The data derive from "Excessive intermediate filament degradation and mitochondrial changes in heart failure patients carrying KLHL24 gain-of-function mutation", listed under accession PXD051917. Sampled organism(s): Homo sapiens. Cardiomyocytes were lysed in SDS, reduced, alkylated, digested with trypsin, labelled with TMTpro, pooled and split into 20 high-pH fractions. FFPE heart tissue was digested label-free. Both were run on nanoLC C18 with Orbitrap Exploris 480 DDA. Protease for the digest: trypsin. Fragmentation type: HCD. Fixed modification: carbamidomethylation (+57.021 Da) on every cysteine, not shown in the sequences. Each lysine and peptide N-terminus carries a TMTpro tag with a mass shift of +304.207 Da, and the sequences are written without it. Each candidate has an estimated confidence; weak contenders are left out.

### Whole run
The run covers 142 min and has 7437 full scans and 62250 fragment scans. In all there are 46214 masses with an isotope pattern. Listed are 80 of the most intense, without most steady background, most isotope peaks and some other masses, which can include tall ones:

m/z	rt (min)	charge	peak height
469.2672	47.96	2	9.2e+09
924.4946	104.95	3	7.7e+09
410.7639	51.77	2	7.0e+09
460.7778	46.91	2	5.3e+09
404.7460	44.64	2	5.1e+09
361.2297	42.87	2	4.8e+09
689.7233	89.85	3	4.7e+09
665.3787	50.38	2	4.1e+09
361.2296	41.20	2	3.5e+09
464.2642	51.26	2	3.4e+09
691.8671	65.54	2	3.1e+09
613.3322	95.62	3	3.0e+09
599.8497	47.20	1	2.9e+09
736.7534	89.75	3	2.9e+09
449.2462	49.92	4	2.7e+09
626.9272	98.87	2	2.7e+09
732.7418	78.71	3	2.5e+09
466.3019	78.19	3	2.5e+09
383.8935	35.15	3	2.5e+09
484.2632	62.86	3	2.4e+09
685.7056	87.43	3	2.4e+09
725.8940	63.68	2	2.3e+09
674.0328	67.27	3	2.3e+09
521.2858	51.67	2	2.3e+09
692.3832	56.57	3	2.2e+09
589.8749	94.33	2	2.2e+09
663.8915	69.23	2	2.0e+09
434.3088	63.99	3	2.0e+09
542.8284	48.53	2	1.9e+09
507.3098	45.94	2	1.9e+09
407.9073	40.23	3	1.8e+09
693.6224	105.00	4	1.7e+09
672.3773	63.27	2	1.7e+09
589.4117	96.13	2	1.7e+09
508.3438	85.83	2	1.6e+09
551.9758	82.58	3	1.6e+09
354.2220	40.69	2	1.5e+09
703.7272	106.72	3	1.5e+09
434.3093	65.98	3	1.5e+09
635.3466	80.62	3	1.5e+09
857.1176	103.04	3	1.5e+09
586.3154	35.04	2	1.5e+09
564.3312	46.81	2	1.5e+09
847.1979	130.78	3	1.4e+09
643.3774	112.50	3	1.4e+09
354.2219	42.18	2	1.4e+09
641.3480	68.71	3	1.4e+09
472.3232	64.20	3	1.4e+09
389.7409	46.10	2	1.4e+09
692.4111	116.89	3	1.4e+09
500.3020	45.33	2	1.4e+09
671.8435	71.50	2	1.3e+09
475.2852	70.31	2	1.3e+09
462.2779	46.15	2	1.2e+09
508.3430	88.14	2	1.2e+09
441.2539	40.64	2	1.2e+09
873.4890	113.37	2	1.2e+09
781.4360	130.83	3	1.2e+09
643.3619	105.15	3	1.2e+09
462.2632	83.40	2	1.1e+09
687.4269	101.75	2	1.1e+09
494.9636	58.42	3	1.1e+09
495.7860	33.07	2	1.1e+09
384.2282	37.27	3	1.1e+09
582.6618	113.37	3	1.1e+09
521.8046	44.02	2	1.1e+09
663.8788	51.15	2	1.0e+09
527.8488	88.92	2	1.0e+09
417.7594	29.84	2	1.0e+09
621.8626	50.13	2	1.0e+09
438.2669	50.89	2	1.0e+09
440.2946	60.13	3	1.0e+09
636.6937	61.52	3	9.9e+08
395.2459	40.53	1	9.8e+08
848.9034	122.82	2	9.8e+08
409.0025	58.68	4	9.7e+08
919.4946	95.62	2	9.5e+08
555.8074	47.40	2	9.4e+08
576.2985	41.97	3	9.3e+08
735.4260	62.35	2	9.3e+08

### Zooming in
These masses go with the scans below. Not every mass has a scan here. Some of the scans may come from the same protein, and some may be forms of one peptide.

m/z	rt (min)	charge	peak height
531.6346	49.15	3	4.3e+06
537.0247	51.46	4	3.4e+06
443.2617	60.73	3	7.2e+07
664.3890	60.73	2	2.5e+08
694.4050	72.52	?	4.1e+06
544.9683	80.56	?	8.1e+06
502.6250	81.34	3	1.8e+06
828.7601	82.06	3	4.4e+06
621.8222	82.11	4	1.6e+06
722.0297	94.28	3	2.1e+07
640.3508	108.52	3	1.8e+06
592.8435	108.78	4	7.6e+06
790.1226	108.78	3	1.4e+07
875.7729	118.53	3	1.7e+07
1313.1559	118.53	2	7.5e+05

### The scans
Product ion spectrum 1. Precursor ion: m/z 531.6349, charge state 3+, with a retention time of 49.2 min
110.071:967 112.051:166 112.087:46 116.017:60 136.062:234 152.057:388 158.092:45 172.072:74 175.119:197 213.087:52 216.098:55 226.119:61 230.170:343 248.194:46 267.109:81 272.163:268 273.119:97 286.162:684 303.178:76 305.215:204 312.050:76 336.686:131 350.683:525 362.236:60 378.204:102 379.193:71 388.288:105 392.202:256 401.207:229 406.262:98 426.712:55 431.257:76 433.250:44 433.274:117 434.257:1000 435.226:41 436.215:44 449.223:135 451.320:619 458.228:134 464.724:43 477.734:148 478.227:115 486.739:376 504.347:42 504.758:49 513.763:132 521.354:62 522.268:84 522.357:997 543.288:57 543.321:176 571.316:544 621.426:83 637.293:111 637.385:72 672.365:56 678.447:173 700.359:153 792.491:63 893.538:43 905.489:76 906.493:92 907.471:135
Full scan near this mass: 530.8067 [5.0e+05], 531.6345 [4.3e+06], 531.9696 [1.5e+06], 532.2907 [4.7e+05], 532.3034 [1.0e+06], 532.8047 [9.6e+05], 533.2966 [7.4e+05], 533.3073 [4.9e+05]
Suggested sequence: EHETNGVAK, 99%
Source protein: Signal transducer and activator of transcription 1-alpha/beta (STAT1, P42224)
Annotated peaks:
110.071:967(imm. H) 112.051:166(none) 112.087:46(none) 116.017:60(none) 136.062:234(none) 152.057:388(none) 158.092:45(none) 172.072:74(internal NG) 175.119:197(none) 213.087:52(none) 216.098:55(internal TN) 226.119:61(none) 230.170:343(none) 248.194:46(none) 267.109:81(internal HE) 272.163:268(none) 273.119:97(internal TNG) 286.162:684(b2^2+) 303.178:76(none) 305.215:204(cleaved tag) 312.050:76(none) 336.686:131(none) 350.683:525(b3^2+) 362.236:60(none) 378.204:102(none) 379.193:71(none) 388.288:105(none) 392.202:256(b4-18^2+) 401.207:229(b4^2+) 406.262:98(a1) 426.712:55(none) 431.257:76(none) 433.250:44(none) 433.274:117(none) 434.257:1000(b1) 435.226:41(none) 436.215:44(none) 449.223:135(b5-18^2+) 451.320:619(y1) 458.228:134(b5^2+) 464.724:43(none) 477.734:148(b6-18^2+) 478.227:115(b6-17^2+) 486.739:376(b6^2+) 504.347:42(y2-18) 504.758:49(none) 513.763:132(none) 521.354:62(none) 522.268:84(none) 522.357:997(y2) 543.288:57(none) 543.321:176(a2) 571.316:544(b2) 621.426:83(y3) 637.293:111(none) 637.385:72(none) 672.365:56(a3) 678.447:173(y4) 700.359:153(b3) 792.491:63(y5) 893.538:43(y6) 905.489:76(none) 906.493:92(none) 907.471:135(none)

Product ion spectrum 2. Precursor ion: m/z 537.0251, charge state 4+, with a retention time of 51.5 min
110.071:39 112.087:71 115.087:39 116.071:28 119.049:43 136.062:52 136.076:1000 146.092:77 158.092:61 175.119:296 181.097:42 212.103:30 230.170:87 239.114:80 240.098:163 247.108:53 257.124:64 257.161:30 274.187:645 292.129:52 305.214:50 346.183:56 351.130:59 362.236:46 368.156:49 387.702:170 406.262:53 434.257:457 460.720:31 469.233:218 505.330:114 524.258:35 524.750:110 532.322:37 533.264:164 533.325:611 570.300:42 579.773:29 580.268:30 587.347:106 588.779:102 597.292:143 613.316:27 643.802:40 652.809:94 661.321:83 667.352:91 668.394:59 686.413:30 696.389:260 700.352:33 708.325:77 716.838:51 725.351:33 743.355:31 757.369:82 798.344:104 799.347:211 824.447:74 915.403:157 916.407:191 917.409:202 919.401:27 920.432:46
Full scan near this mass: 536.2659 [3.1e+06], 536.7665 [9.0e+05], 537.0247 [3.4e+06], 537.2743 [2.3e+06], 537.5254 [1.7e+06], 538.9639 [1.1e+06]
Suggested sequence: EVYQQQQYGSGGR[+14.0157]GNR, 85%
Source protein: Heterogeneous nuclear ribonucleoprotein A/B (HNRNPAB, Q99729)
Annotated peaks:
110.071:39(none) 112.087:71(imm. R-17) 115.087:39(none) 116.071:28(none) 119.049:43(none) 136.062:52(none) 136.076:1000(imm. Y) 146.092:77(none) 158.092:61(y1-17) 175.119:296(y1) 181.097:42(none) 212.103:30(none) 230.170:87(none) 239.114:80(none) 240.098:163(none) 247.108:53(none) 257.124:64(internal QQ) 257.161:30(none) 274.187:645(none) 292.129:52(internal YQ) 305.214:50(cleaved tag) 346.183:56(y3) 351.130:59(none) 362.236:46(none) 368.156:49(none) 387.702:170(y8^2+) 406.262:53(a1) 434.257:457(b1) 460.720:31(y9-17^2+) 469.233:218(y9^2+) 505.330:114(a2) 524.258:35(y10-18^2+) 524.750:110(y10-17^2+) 532.322:37(none) 533.264:164(y10^2+) 533.325:611(b2) 570.300:42(none) 579.773:29(none) 580.268:30(none) 587.347:106(none) 588.779:102(y11-17^2+) 597.292:143(y11^2+) 613.316:27(y6-17) 643.802:40(none) 652.809:94(y12-17^2+) 661.321:83(y12^2+) 667.352:91(none) 668.394:59(a3) 686.413:30(none) 696.389:260(b3) 700.352:33(y7-17) 708.325:77(none) 716.838:51(y13-17^2+) 725.351:33(y13^2+) 743.355:31(none) 757.369:82(y8-17) 798.344:104(none) 799.347:211(none) 824.447:74(b4) 915.403:157(none) 916.407:191(none) 917.409:202(none) 919.401:27(none) 920.432:46(y9-17)

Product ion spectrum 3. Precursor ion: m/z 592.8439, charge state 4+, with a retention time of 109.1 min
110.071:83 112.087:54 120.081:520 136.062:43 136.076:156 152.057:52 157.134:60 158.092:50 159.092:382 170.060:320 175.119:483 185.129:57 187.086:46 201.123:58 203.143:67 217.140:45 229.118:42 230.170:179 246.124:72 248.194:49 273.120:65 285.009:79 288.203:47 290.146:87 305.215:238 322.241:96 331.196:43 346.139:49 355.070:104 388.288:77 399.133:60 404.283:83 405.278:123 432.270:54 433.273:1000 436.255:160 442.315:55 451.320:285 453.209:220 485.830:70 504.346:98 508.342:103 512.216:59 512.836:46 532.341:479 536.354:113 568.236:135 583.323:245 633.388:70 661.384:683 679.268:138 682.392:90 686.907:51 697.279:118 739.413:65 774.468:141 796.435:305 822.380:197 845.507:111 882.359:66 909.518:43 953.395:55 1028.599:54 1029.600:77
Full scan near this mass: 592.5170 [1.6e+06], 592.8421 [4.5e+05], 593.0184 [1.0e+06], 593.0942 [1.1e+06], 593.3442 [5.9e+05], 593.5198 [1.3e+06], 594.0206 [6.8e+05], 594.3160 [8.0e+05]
Suggested sequence: MFVGGLSWDTSKK, 99%
Source protein: Heterogeneous nuclear ribonucleoprotein A/B (HNRNPAB, Q99729)
Annotated peaks:
110.071:83(none) 112.087:54(none) 120.081:520(imm. F) 136.062:43(none) 136.076:156(none) 152.057:52(none) 157.134:60(none) 158.092:50(none) 159.092:382(imm. W) 170.060:320(none) 175.119:483(none) 185.129:57(none) 187.086:46(none) 201.123:58(none) 203.143:67(none) 217.140:45(none) 229.118:42(none) 230.170:179(none) 246.124:72(none) 248.194:49(none) 273.120:65(none) 285.009:79(none) 288.203:47(none) 290.146:87(none) 305.215:238(cleaved tag) 322.241:96(none) 331.196:43(none) 346.139:49(none) 355.070:104(none) 388.288:77(none) 399.133:60(none) 404.283:83(none) 405.278:123(none) 432.270:54(none) 433.273:1000(none) 436.255:160(b1) 442.315:55(y2^2+) 451.320:285(y1) 453.209:220(none) 485.830:70(y3^2+) 504.346:98(none) 508.342:103(none) 512.216:59(none) 512.836:46(none) 532.341:479(none) 536.354:113(y4^2+) 568.236:135(none) 583.323:245(b2) 633.388:70(none) 661.384:683(none) 679.268:138(none) 682.392:90(b3) 686.907:51(y6^2+) 697.279:118(none) 739.413:65(b4) 774.468:141(none) 796.435:305(b5) 822.380:197(none) 845.507:111(none) 882.359:66(none) 909.518:43(b6) 953.395:55(none) 1028.599:54(none) 1029.600:77(none)

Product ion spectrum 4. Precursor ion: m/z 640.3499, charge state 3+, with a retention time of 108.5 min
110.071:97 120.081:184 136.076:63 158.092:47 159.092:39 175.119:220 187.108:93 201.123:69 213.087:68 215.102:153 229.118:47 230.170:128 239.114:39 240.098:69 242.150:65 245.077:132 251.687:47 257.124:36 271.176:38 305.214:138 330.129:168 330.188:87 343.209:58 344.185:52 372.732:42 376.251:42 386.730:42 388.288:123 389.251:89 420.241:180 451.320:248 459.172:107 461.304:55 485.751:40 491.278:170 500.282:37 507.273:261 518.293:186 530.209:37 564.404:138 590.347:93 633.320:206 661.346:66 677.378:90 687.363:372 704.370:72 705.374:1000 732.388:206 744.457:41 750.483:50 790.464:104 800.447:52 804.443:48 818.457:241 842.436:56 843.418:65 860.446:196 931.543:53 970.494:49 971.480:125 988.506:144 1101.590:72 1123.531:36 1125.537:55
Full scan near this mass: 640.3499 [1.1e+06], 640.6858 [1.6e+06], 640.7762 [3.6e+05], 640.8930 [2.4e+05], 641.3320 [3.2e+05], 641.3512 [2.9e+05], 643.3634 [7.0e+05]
Suggested sequence: DSPTILQQVDETLR, 99%
Source protein: Protein OSCP1 (OSCP1, Q8WVF1)
Annotated peaks:
110.071:97(none) 120.081:184(none) 136.076:63(none) 158.092:47(y1-17) 159.092:39(none) 175.119:220(y1) 187.108:93(internal VD-28) 201.123:69(none) 213.087:68(none) 215.102:153(internal VD) 229.118:47(none) 230.170:128(none) 239.114:39(none) 240.098:69(none) 242.150:65(internal LQ) 245.077:132(internal DE) 251.687:47(none) 257.124:36(internal QQ) 271.176:38(y2-17) 305.214:138(cleaved tag) 330.129:168(none) 330.188:87(none) 343.209:58(none) 344.185:52(none) 372.732:42(none) 376.251:42(none) 386.730:42(none) 388.288:123(none) 389.251:89(y3) 420.241:180(b1) 451.320:248(none) 459.172:107(none) 461.304:55(none) 485.751:40(y8-18^2+) 491.278:170(none) 500.282:37(y4-18) 507.273:261(b2) 518.293:186(y4) 530.209:37(none) 564.404:138(none) 590.347:93(none) 633.320:206(y5) 661.346:66(none) 677.378:90(a4) 687.363:372(b4-18) 704.370:72(none) 705.374:1000(b4) 732.388:206(y6) 744.457:41(none) 750.483:50(none) 790.464:104(a5) 800.447:52(b5-18) 804.443:48(none) 818.457:241(b5) 842.436:56(y7-18) 843.418:65(y7-17) 860.446:196(y7) 931.543:53(b6) 970.494:49(y8-18) 971.480:125(y8-17) 988.506:144(y8) 1101.590:72(y9) 1123.531:36(none) 1125.537:55(none)

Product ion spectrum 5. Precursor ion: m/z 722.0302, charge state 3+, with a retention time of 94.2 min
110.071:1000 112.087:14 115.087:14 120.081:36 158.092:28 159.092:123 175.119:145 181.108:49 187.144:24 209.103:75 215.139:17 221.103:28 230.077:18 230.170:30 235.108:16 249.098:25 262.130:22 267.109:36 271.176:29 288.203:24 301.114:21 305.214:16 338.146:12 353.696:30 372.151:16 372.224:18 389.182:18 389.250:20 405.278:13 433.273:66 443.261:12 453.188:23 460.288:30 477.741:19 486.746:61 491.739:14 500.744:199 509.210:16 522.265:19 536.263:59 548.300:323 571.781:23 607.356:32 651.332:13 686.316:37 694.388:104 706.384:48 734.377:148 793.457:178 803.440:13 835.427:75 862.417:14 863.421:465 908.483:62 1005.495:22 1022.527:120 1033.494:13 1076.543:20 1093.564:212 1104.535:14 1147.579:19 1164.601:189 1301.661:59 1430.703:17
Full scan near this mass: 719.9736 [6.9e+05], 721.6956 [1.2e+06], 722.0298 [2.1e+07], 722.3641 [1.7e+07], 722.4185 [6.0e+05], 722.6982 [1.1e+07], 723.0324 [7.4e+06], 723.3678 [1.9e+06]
Suggested sequence: QDWEHAANDVSFATIR, 99%
Source protein: Signal transducer and activator of transcription 1-alpha/beta (STAT1, P42224)
Annotated peaks:
110.071:1000(imm. H) 112.087:14(imm. R-17) 115.087:14(none) 120.081:36(imm. F) 158.092:28(y1-17) 159.092:123(imm. W) 175.119:145(y1) 181.108:49(internal HA-28) 187.144:24(internal TI-28) 209.103:75(internal HA) 215.139:17(internal TI) 221.103:28(none) 230.077:18(internal ND) 230.170:30(none) 235.108:16(internal SF) 249.098:25(internal EH-18) 262.130:22(none) 267.109:36(internal EH) 271.176:29(y2-17) 288.203:24(y2) 301.114:21(internal AND) 305.214:16(cleaved tag) 338.146:12(internal EHA) 353.696:30(none) 372.151:16(internal AAND) 372.224:18(y3-17) 389.182:18(none) 389.250:20(y3) 405.278:13(a1) 433.273:66(b1) 443.261:12(y4-17) 453.188:23(internal WEH) 460.288:30(y4) 477.741:19(none) 486.746:61(none) 491.739:14(b5-18^2+) 500.744:199(b5^2+) 509.210:16(none) 522.265:19(none) 536.263:59(b6^2+) 548.300:323(b2) 571.781:23(b7^2+) 607.356:32(y5) 651.332:13(y12^2+) 686.316:37(b9^2+) 694.388:104(y6) 706.384:48(a3) 734.377:148(b3) 793.457:178(y7) 803.440:13(none) 835.427:75(a4) 862.417:14(none) 863.421:465(b4) 908.483:62(y8) 1005.495:22(y9-17) 1022.527:120(y9) 1033.494:13(none) 1076.543:20(y10-17) 1093.564:212(y10) 1104.535:14(none) 1147.579:19(y11-17) 1164.601:189(y11) 1301.661:59(y12) 1430.703:17(y13)

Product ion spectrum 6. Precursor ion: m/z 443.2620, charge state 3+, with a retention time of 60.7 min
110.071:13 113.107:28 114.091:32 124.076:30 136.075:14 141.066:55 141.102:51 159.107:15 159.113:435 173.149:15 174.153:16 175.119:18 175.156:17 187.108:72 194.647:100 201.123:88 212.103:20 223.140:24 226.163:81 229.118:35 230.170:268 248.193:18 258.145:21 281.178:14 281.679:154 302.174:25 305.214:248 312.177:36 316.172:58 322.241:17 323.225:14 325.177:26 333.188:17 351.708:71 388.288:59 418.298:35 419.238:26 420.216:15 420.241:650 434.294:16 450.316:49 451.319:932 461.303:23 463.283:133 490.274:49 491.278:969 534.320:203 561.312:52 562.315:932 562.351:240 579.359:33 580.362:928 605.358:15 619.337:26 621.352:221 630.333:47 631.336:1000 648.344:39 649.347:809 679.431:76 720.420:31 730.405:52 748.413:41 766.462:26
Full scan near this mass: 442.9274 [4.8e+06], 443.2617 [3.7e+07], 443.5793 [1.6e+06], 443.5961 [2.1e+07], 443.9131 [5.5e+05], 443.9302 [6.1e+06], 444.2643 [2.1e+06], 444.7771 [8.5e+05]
Suggested sequence: DAASVEK, 99%
Source protein: Heterogeneous nuclear ribonucleoprotein A/B (HNRNPAB, Q99729)
Annotated peaks:
110.071:13(none) 113.107:28(none) 114.091:32(none) 124.076:30(none) 136.075:14(none) 141.066:55(none) 141.102:51(none) 159.107:15(none) 159.113:435(internal SV-28) 173.149:15(none) 174.153:16(none) 175.119:18(none) 175.156:17(none) 187.108:72(internal SV) 194.647:100(none) 201.123:88(internal VE-28) 212.103:20(none) 223.140:24(none) 226.163:81(y1^2+) 229.118:35(internal VE) 230.170:268(none) 248.193:18(none) 258.145:21(internal ASV) 281.178:14(none) 281.679:154(y2-18^2+) 302.174:25(none) 305.214:248(cleaved tag) 312.177:36(none) 316.172:58(none) 322.241:17(none) 323.225:14(none) 325.177:26(none) 333.188:17(none) 351.708:71(none) 388.288:59(none) 418.298:35(none) 419.238:26(none) 420.216:15(none) 420.241:650(b1) 434.294:16(y1-17) 450.316:49(none) 451.319:932(y1) 461.303:23(none) 463.283:133(a2) 490.274:49(none) 491.278:969(b2) 534.320:203(a3) 561.312:52(none) 562.315:932(b3) 562.351:240(y2-18) 579.359:33(none) 580.362:928(y2) 605.358:15(none) 619.337:26(none) 621.352:221(a4) 630.333:47(none) 631.336:1000(b4-18) 648.344:39(none) 649.347:809(b4) 679.431:76(y3) 720.420:31(a5) 730.405:52(b5-18) 748.413:41(b5) 766.462:26(y4)

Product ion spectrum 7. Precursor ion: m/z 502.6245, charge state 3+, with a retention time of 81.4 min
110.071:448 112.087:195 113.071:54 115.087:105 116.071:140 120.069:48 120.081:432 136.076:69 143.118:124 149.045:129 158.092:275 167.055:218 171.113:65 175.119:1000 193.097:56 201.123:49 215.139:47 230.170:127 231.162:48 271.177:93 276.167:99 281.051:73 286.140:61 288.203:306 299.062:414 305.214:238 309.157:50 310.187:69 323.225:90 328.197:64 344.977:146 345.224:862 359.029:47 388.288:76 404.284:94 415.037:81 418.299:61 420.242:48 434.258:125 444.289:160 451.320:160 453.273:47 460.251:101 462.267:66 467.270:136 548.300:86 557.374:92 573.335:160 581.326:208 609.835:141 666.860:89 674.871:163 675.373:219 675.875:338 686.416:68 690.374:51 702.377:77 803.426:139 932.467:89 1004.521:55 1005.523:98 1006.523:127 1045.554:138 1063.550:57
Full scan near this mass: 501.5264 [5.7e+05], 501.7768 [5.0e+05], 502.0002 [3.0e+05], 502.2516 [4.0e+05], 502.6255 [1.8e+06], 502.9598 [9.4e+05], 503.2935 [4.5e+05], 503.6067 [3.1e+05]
Suggested sequence: RLETELDGLR, 99%
Source protein: 3-hydroxyanthranilate 3,4-dioxygenase (HAAO, P46952)
Annotated peaks:
110.071:448(none) 112.087:195(imm. R-17) 113.071:54(none) 115.087:105(none) 116.071:140(none) 120.069:48(none) 120.081:432(none) 136.076:69(none) 143.118:124(internal GL-28) 149.045:129(none) 158.092:275(y1-17) 167.055:218(none) 171.113:65(internal GL) 175.119:1000(y1) 193.097:56(none) 201.123:49(none) 215.139:47(none) 230.170:127(none) 231.162:48(b1^2+) 271.177:93(y2-17) 276.167:99(none) 281.051:73(none) 286.140:61(internal LDG) 288.203:306(y2) 299.062:414(none) 305.214:238(cleaved tag) 309.157:50(none) 310.187:69(none) 323.225:90(none) 328.197:64(y3-17) 344.977:146(none) 345.224:862(y3) 359.029:47(none) 388.288:76(none) 404.284:94(none) 415.037:81(none) 418.299:61(none) 420.242:48(none) 434.258:125(none) 444.289:160(none) 451.320:160(none) 453.273:47(none) 460.251:101(y4) 462.267:66(none) 467.270:136(b5^2+) 548.300:86(none) 557.374:92(b2-17) 573.335:160(y5) 581.326:208(b7^2+) 609.835:141(b8^2+) 666.860:89(none) 674.871:163(none) 675.373:219(none) 675.875:338(none) 686.416:68(b3-17) 690.374:51(none) 702.377:77(y6) 803.426:139(y7) 932.467:89(y8) 1004.521:55(none) 1005.523:98(none) 1006.523:127(none) 1045.554:138(y9) 1063.550:57(none)

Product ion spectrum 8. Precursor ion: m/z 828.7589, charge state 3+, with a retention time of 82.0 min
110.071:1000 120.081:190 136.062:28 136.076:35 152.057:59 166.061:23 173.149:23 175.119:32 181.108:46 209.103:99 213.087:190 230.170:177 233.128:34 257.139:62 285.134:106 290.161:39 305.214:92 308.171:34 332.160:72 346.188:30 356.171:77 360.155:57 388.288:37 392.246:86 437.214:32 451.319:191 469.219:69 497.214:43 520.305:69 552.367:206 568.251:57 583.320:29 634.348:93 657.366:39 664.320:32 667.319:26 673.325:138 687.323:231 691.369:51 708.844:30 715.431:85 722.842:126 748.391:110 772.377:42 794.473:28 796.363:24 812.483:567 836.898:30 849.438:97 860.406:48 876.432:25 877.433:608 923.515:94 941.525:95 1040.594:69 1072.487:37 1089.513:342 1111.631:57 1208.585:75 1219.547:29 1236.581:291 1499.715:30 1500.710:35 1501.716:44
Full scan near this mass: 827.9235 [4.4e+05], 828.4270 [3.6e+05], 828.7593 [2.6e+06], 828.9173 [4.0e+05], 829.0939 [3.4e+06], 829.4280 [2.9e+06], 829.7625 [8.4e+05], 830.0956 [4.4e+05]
Suggested sequence: SQNGGEPDFHAVEPYTK, 99%
Source protein: Signal transducer and activator of transcription 1-alpha/beta (STAT1, P42224)
Annotated peaks:
110.071:1000(imm. H) 120.081:190(imm. F) 136.062:28(none) 136.076:35(imm. Y) 152.057:59(none) 166.061:23(none) 173.149:23(none) 175.119:32(none) 181.108:46(internal HA-28) 209.103:99(internal HA) 213.087:190(internal PD) 230.170:177(none) 233.128:34(none) 257.139:62(internal FH-28) 285.134:106(internal FH) 290.161:39(none) 305.214:92(cleaved tag) 308.171:34(internal HAV) 332.160:72(none) 346.188:30(none) 356.171:77(internal FHA) 360.155:57(internal PDF) 388.288:37(none) 392.246:86(b1) 437.214:32(internal HAVE) 451.319:191(y1) 469.219:69(none) 497.214:43(internal PDFH) 520.305:69(b2) 552.367:206(y2) 568.251:57(internal PDFHA) 583.320:29(none) 634.348:93(b3) 657.366:39(none) 664.320:32(none) 667.319:26(internal PDFHAV) 673.325:138(none) 687.323:231(b10^2+) 691.369:51(b4) 708.844:30(none) 715.431:85(y3) 722.842:126(b11^2+) 748.391:110(b5) 772.377:42(b12^2+) 794.473:28(y4-18) 796.363:24(none) 812.483:567(y4) 836.898:30(b13^2+) 849.438:97(a6) 860.406:48(b6-17) 876.432:25(none) 877.433:608(b6) 923.515:94(y5-18) 941.525:95(y5) 1040.594:69(y6) 1072.487:37(b8-17) 1089.513:342(b8) 1111.631:57(y7) 1208.585:75(a9) 1219.547:29(b9-17) 1236.581:291(b9) 1499.715:30(none) 1500.710:35(none) 1501.716:44(none)

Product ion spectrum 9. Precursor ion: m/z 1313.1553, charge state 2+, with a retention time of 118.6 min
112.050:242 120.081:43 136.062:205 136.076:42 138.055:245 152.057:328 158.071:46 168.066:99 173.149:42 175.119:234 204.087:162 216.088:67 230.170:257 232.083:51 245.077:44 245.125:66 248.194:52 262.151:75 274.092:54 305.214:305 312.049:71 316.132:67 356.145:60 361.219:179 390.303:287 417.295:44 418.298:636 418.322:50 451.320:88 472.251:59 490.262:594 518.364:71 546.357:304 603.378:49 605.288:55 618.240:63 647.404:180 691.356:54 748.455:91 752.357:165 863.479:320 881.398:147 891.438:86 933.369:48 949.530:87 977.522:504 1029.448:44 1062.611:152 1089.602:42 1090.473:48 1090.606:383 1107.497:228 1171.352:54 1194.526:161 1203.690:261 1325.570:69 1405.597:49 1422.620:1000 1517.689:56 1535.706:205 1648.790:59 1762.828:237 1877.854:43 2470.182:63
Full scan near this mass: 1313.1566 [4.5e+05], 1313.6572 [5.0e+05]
Suggested sequence: LQTTDNLLPMSPEEFDEVSR, 99%
Source protein: Signal transducer and activator of transcription 1-alpha/beta (STAT1, P42224)
Annotated peaks:
112.050:242(none) 120.081:43(imm. F) 136.062:205(none) 136.076:42(none) 138.055:245(none) 152.057:328(none) 158.071:46(none) 168.066:99(none) 173.149:42(none) 175.119:234(y1) 204.087:162(none) 216.088:67(none) 230.170:257(none) 232.083:51(none) 245.077:44(internal DE) 245.125:66(y2-17) 248.194:52(none) 262.151:75(y2) 274.092:54(none) 305.214:305(cleaved tag) 312.049:71(none) 316.132:67(internal PMS) 356.145:60(internal PEE) 361.219:179(y3) 390.303:287(a1) 417.295:44(none) 418.298:636(b1) 418.322:50(none) 451.320:88(none) 472.251:59(y4-18) 490.262:594(y4) 518.364:71(a2) 546.357:304(b2) 603.378:49(none) 605.288:55(y5) 618.240:63(internal PEEFD) 647.404:180(b3) 691.356:54(none) 748.455:91(b4) 752.357:165(y6) 863.479:320(b5) 881.398:147(y7) 891.438:86(none) 933.369:48(none) 949.530:87(a6) 977.522:504(b6) 1029.448:44(none) 1062.611:152(a7) 1089.602:42(none) 1090.473:48(y9-17) 1090.606:383(b7) 1107.497:228(y9) 1171.352:54(none) 1194.526:161(y10) 1203.690:261(b8) 1325.570:69(y11) 1405.597:49(y12-17) 1422.620:1000(y12) 1517.689:56(y13-18) 1535.706:205(y13) 1648.790:59(y14) 1762.828:237(y15) 1877.854:43(y16) 2470.182:63(none)

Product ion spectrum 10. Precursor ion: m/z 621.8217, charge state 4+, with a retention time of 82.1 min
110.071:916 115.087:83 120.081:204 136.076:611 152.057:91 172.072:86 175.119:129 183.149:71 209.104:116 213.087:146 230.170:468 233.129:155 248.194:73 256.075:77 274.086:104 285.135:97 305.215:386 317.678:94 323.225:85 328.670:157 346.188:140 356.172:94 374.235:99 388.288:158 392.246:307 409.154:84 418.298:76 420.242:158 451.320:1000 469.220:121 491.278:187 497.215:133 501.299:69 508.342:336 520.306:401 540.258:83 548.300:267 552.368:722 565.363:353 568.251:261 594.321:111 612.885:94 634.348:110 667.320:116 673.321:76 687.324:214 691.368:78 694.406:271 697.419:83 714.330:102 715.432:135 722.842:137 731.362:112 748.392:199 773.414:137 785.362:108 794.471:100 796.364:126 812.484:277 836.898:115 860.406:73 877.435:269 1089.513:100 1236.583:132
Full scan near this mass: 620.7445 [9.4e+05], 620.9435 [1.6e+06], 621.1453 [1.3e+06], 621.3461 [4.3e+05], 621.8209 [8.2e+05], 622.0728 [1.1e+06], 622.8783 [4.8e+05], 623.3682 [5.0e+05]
The same neutral mass as scan 8, in a different charge state and at about the same time. Recurring here: scan 8's b9, b10^2+, b11^2+, b13^2+, y1, y2, y3 and y4.
Suggested sequence: SQNGGEPDFHAVEPYTK, 99%
Source protein: Signal transducer and activator of transcription 1-alpha/beta (STAT1, P42224)
Annotated peaks:
110.071:916(imm. H) 115.087:83(none) 120.081:204(imm. F) 136.076:611(imm. Y) 152.057:91(none) 172.072:86(internal NG) 175.119:129(none) 183.149:71(none) 209.104:116(internal HA) 213.087:146(internal PD) 230.170:468(none) 233.129:155(none) 248.194:73(none) 256.075:77(none) 274.086:104(none) 285.135:97(internal FH) 305.215:386(cleaved tag) 317.678:94(none) 323.225:85(none) 328.670:157(none) 346.188:140(none) 356.172:94(internal FHA) 374.235:99(none) 388.288:158(none) 392.246:307(b1) 409.154:84(none) 418.298:76(none) 420.242:158(none) 451.320:1000(y1) 469.220:121(none) 491.278:187(none) 497.215:133(internal PDFH) 501.299:69(none) 508.342:336(none) 520.306:401(b2) 540.258:83(none) 548.300:267(none) 552.368:722(y2) 565.363:353(none) 568.251:261(internal PDFHA) 594.321:111(none) 612.885:94(none) 634.348:110(b3) 667.320:116(internal PDFHAV) 673.321:76(none) 687.324:214(b10^2+) 691.368:78(b4) 694.406:271(none) 697.419:83(y3-18) 714.330:102(b11-17^2+) 715.432:135(y3) 722.842:137(b11^2+) 731.362:112(b5-17) 748.392:199(b5) 773.414:137(none) 785.362:108(none) 794.471:100(y4-18) 796.364:126(none) 812.484:277(y4) 836.898:115(b13^2+) 860.406:73(b6-17) 877.435:269(b6) 1089.513:100(b8) 1236.583:132(b9)

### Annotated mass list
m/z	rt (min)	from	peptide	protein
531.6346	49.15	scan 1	EHETNGVAK	STAT1
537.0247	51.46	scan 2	EVYQQQQYGSGGR[+14.0157]GNR	HNRNPAB
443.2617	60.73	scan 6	DAASVEK	HNRNPAB
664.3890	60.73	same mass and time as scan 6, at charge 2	DAASVEK	HNRNPAB
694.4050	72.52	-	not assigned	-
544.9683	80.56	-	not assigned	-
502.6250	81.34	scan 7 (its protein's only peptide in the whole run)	RLETELDGLR	HAAO (rests on one peptide)
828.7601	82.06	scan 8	SQNGGEPDFHAVEPYTK	STAT1
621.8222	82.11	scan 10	SQNGGEPDFHAVEPYTK	STAT1
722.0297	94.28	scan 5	QDWEHAANDVSFATIR	STAT1
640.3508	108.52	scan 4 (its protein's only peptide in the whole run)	DSPTILQQVDETLR	OSCP1 (rests on one peptide)
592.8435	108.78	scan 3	MFVGGLSWDTSKK	HNRNPAB
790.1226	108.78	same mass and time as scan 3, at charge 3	MFVGGLSWDTSKK	HNRNPAB
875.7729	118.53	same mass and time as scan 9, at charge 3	LQTTDNLLPMSPEEFDEVSR	STAT1
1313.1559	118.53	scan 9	LQTTDNLLPMSPEEFDEVSR	STAT1

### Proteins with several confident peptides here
- Scans 1, 5, 8, 9 and 10: 4 peptides of Signal transducer and activator of transcription 1-alpha/beta (STAT1, P42224). These scans cover residues 41-56, 181-189, 620-636 and 717-736 of its 750 residues.
- Scans 2, 3 and 6: 3 peptides of Heterogeneous nuclear ribonucleoprotein A/B (HNRNPAB, Q99729). These scans cover residues 71-83, 119-125 and 233-248 of its 332 residues.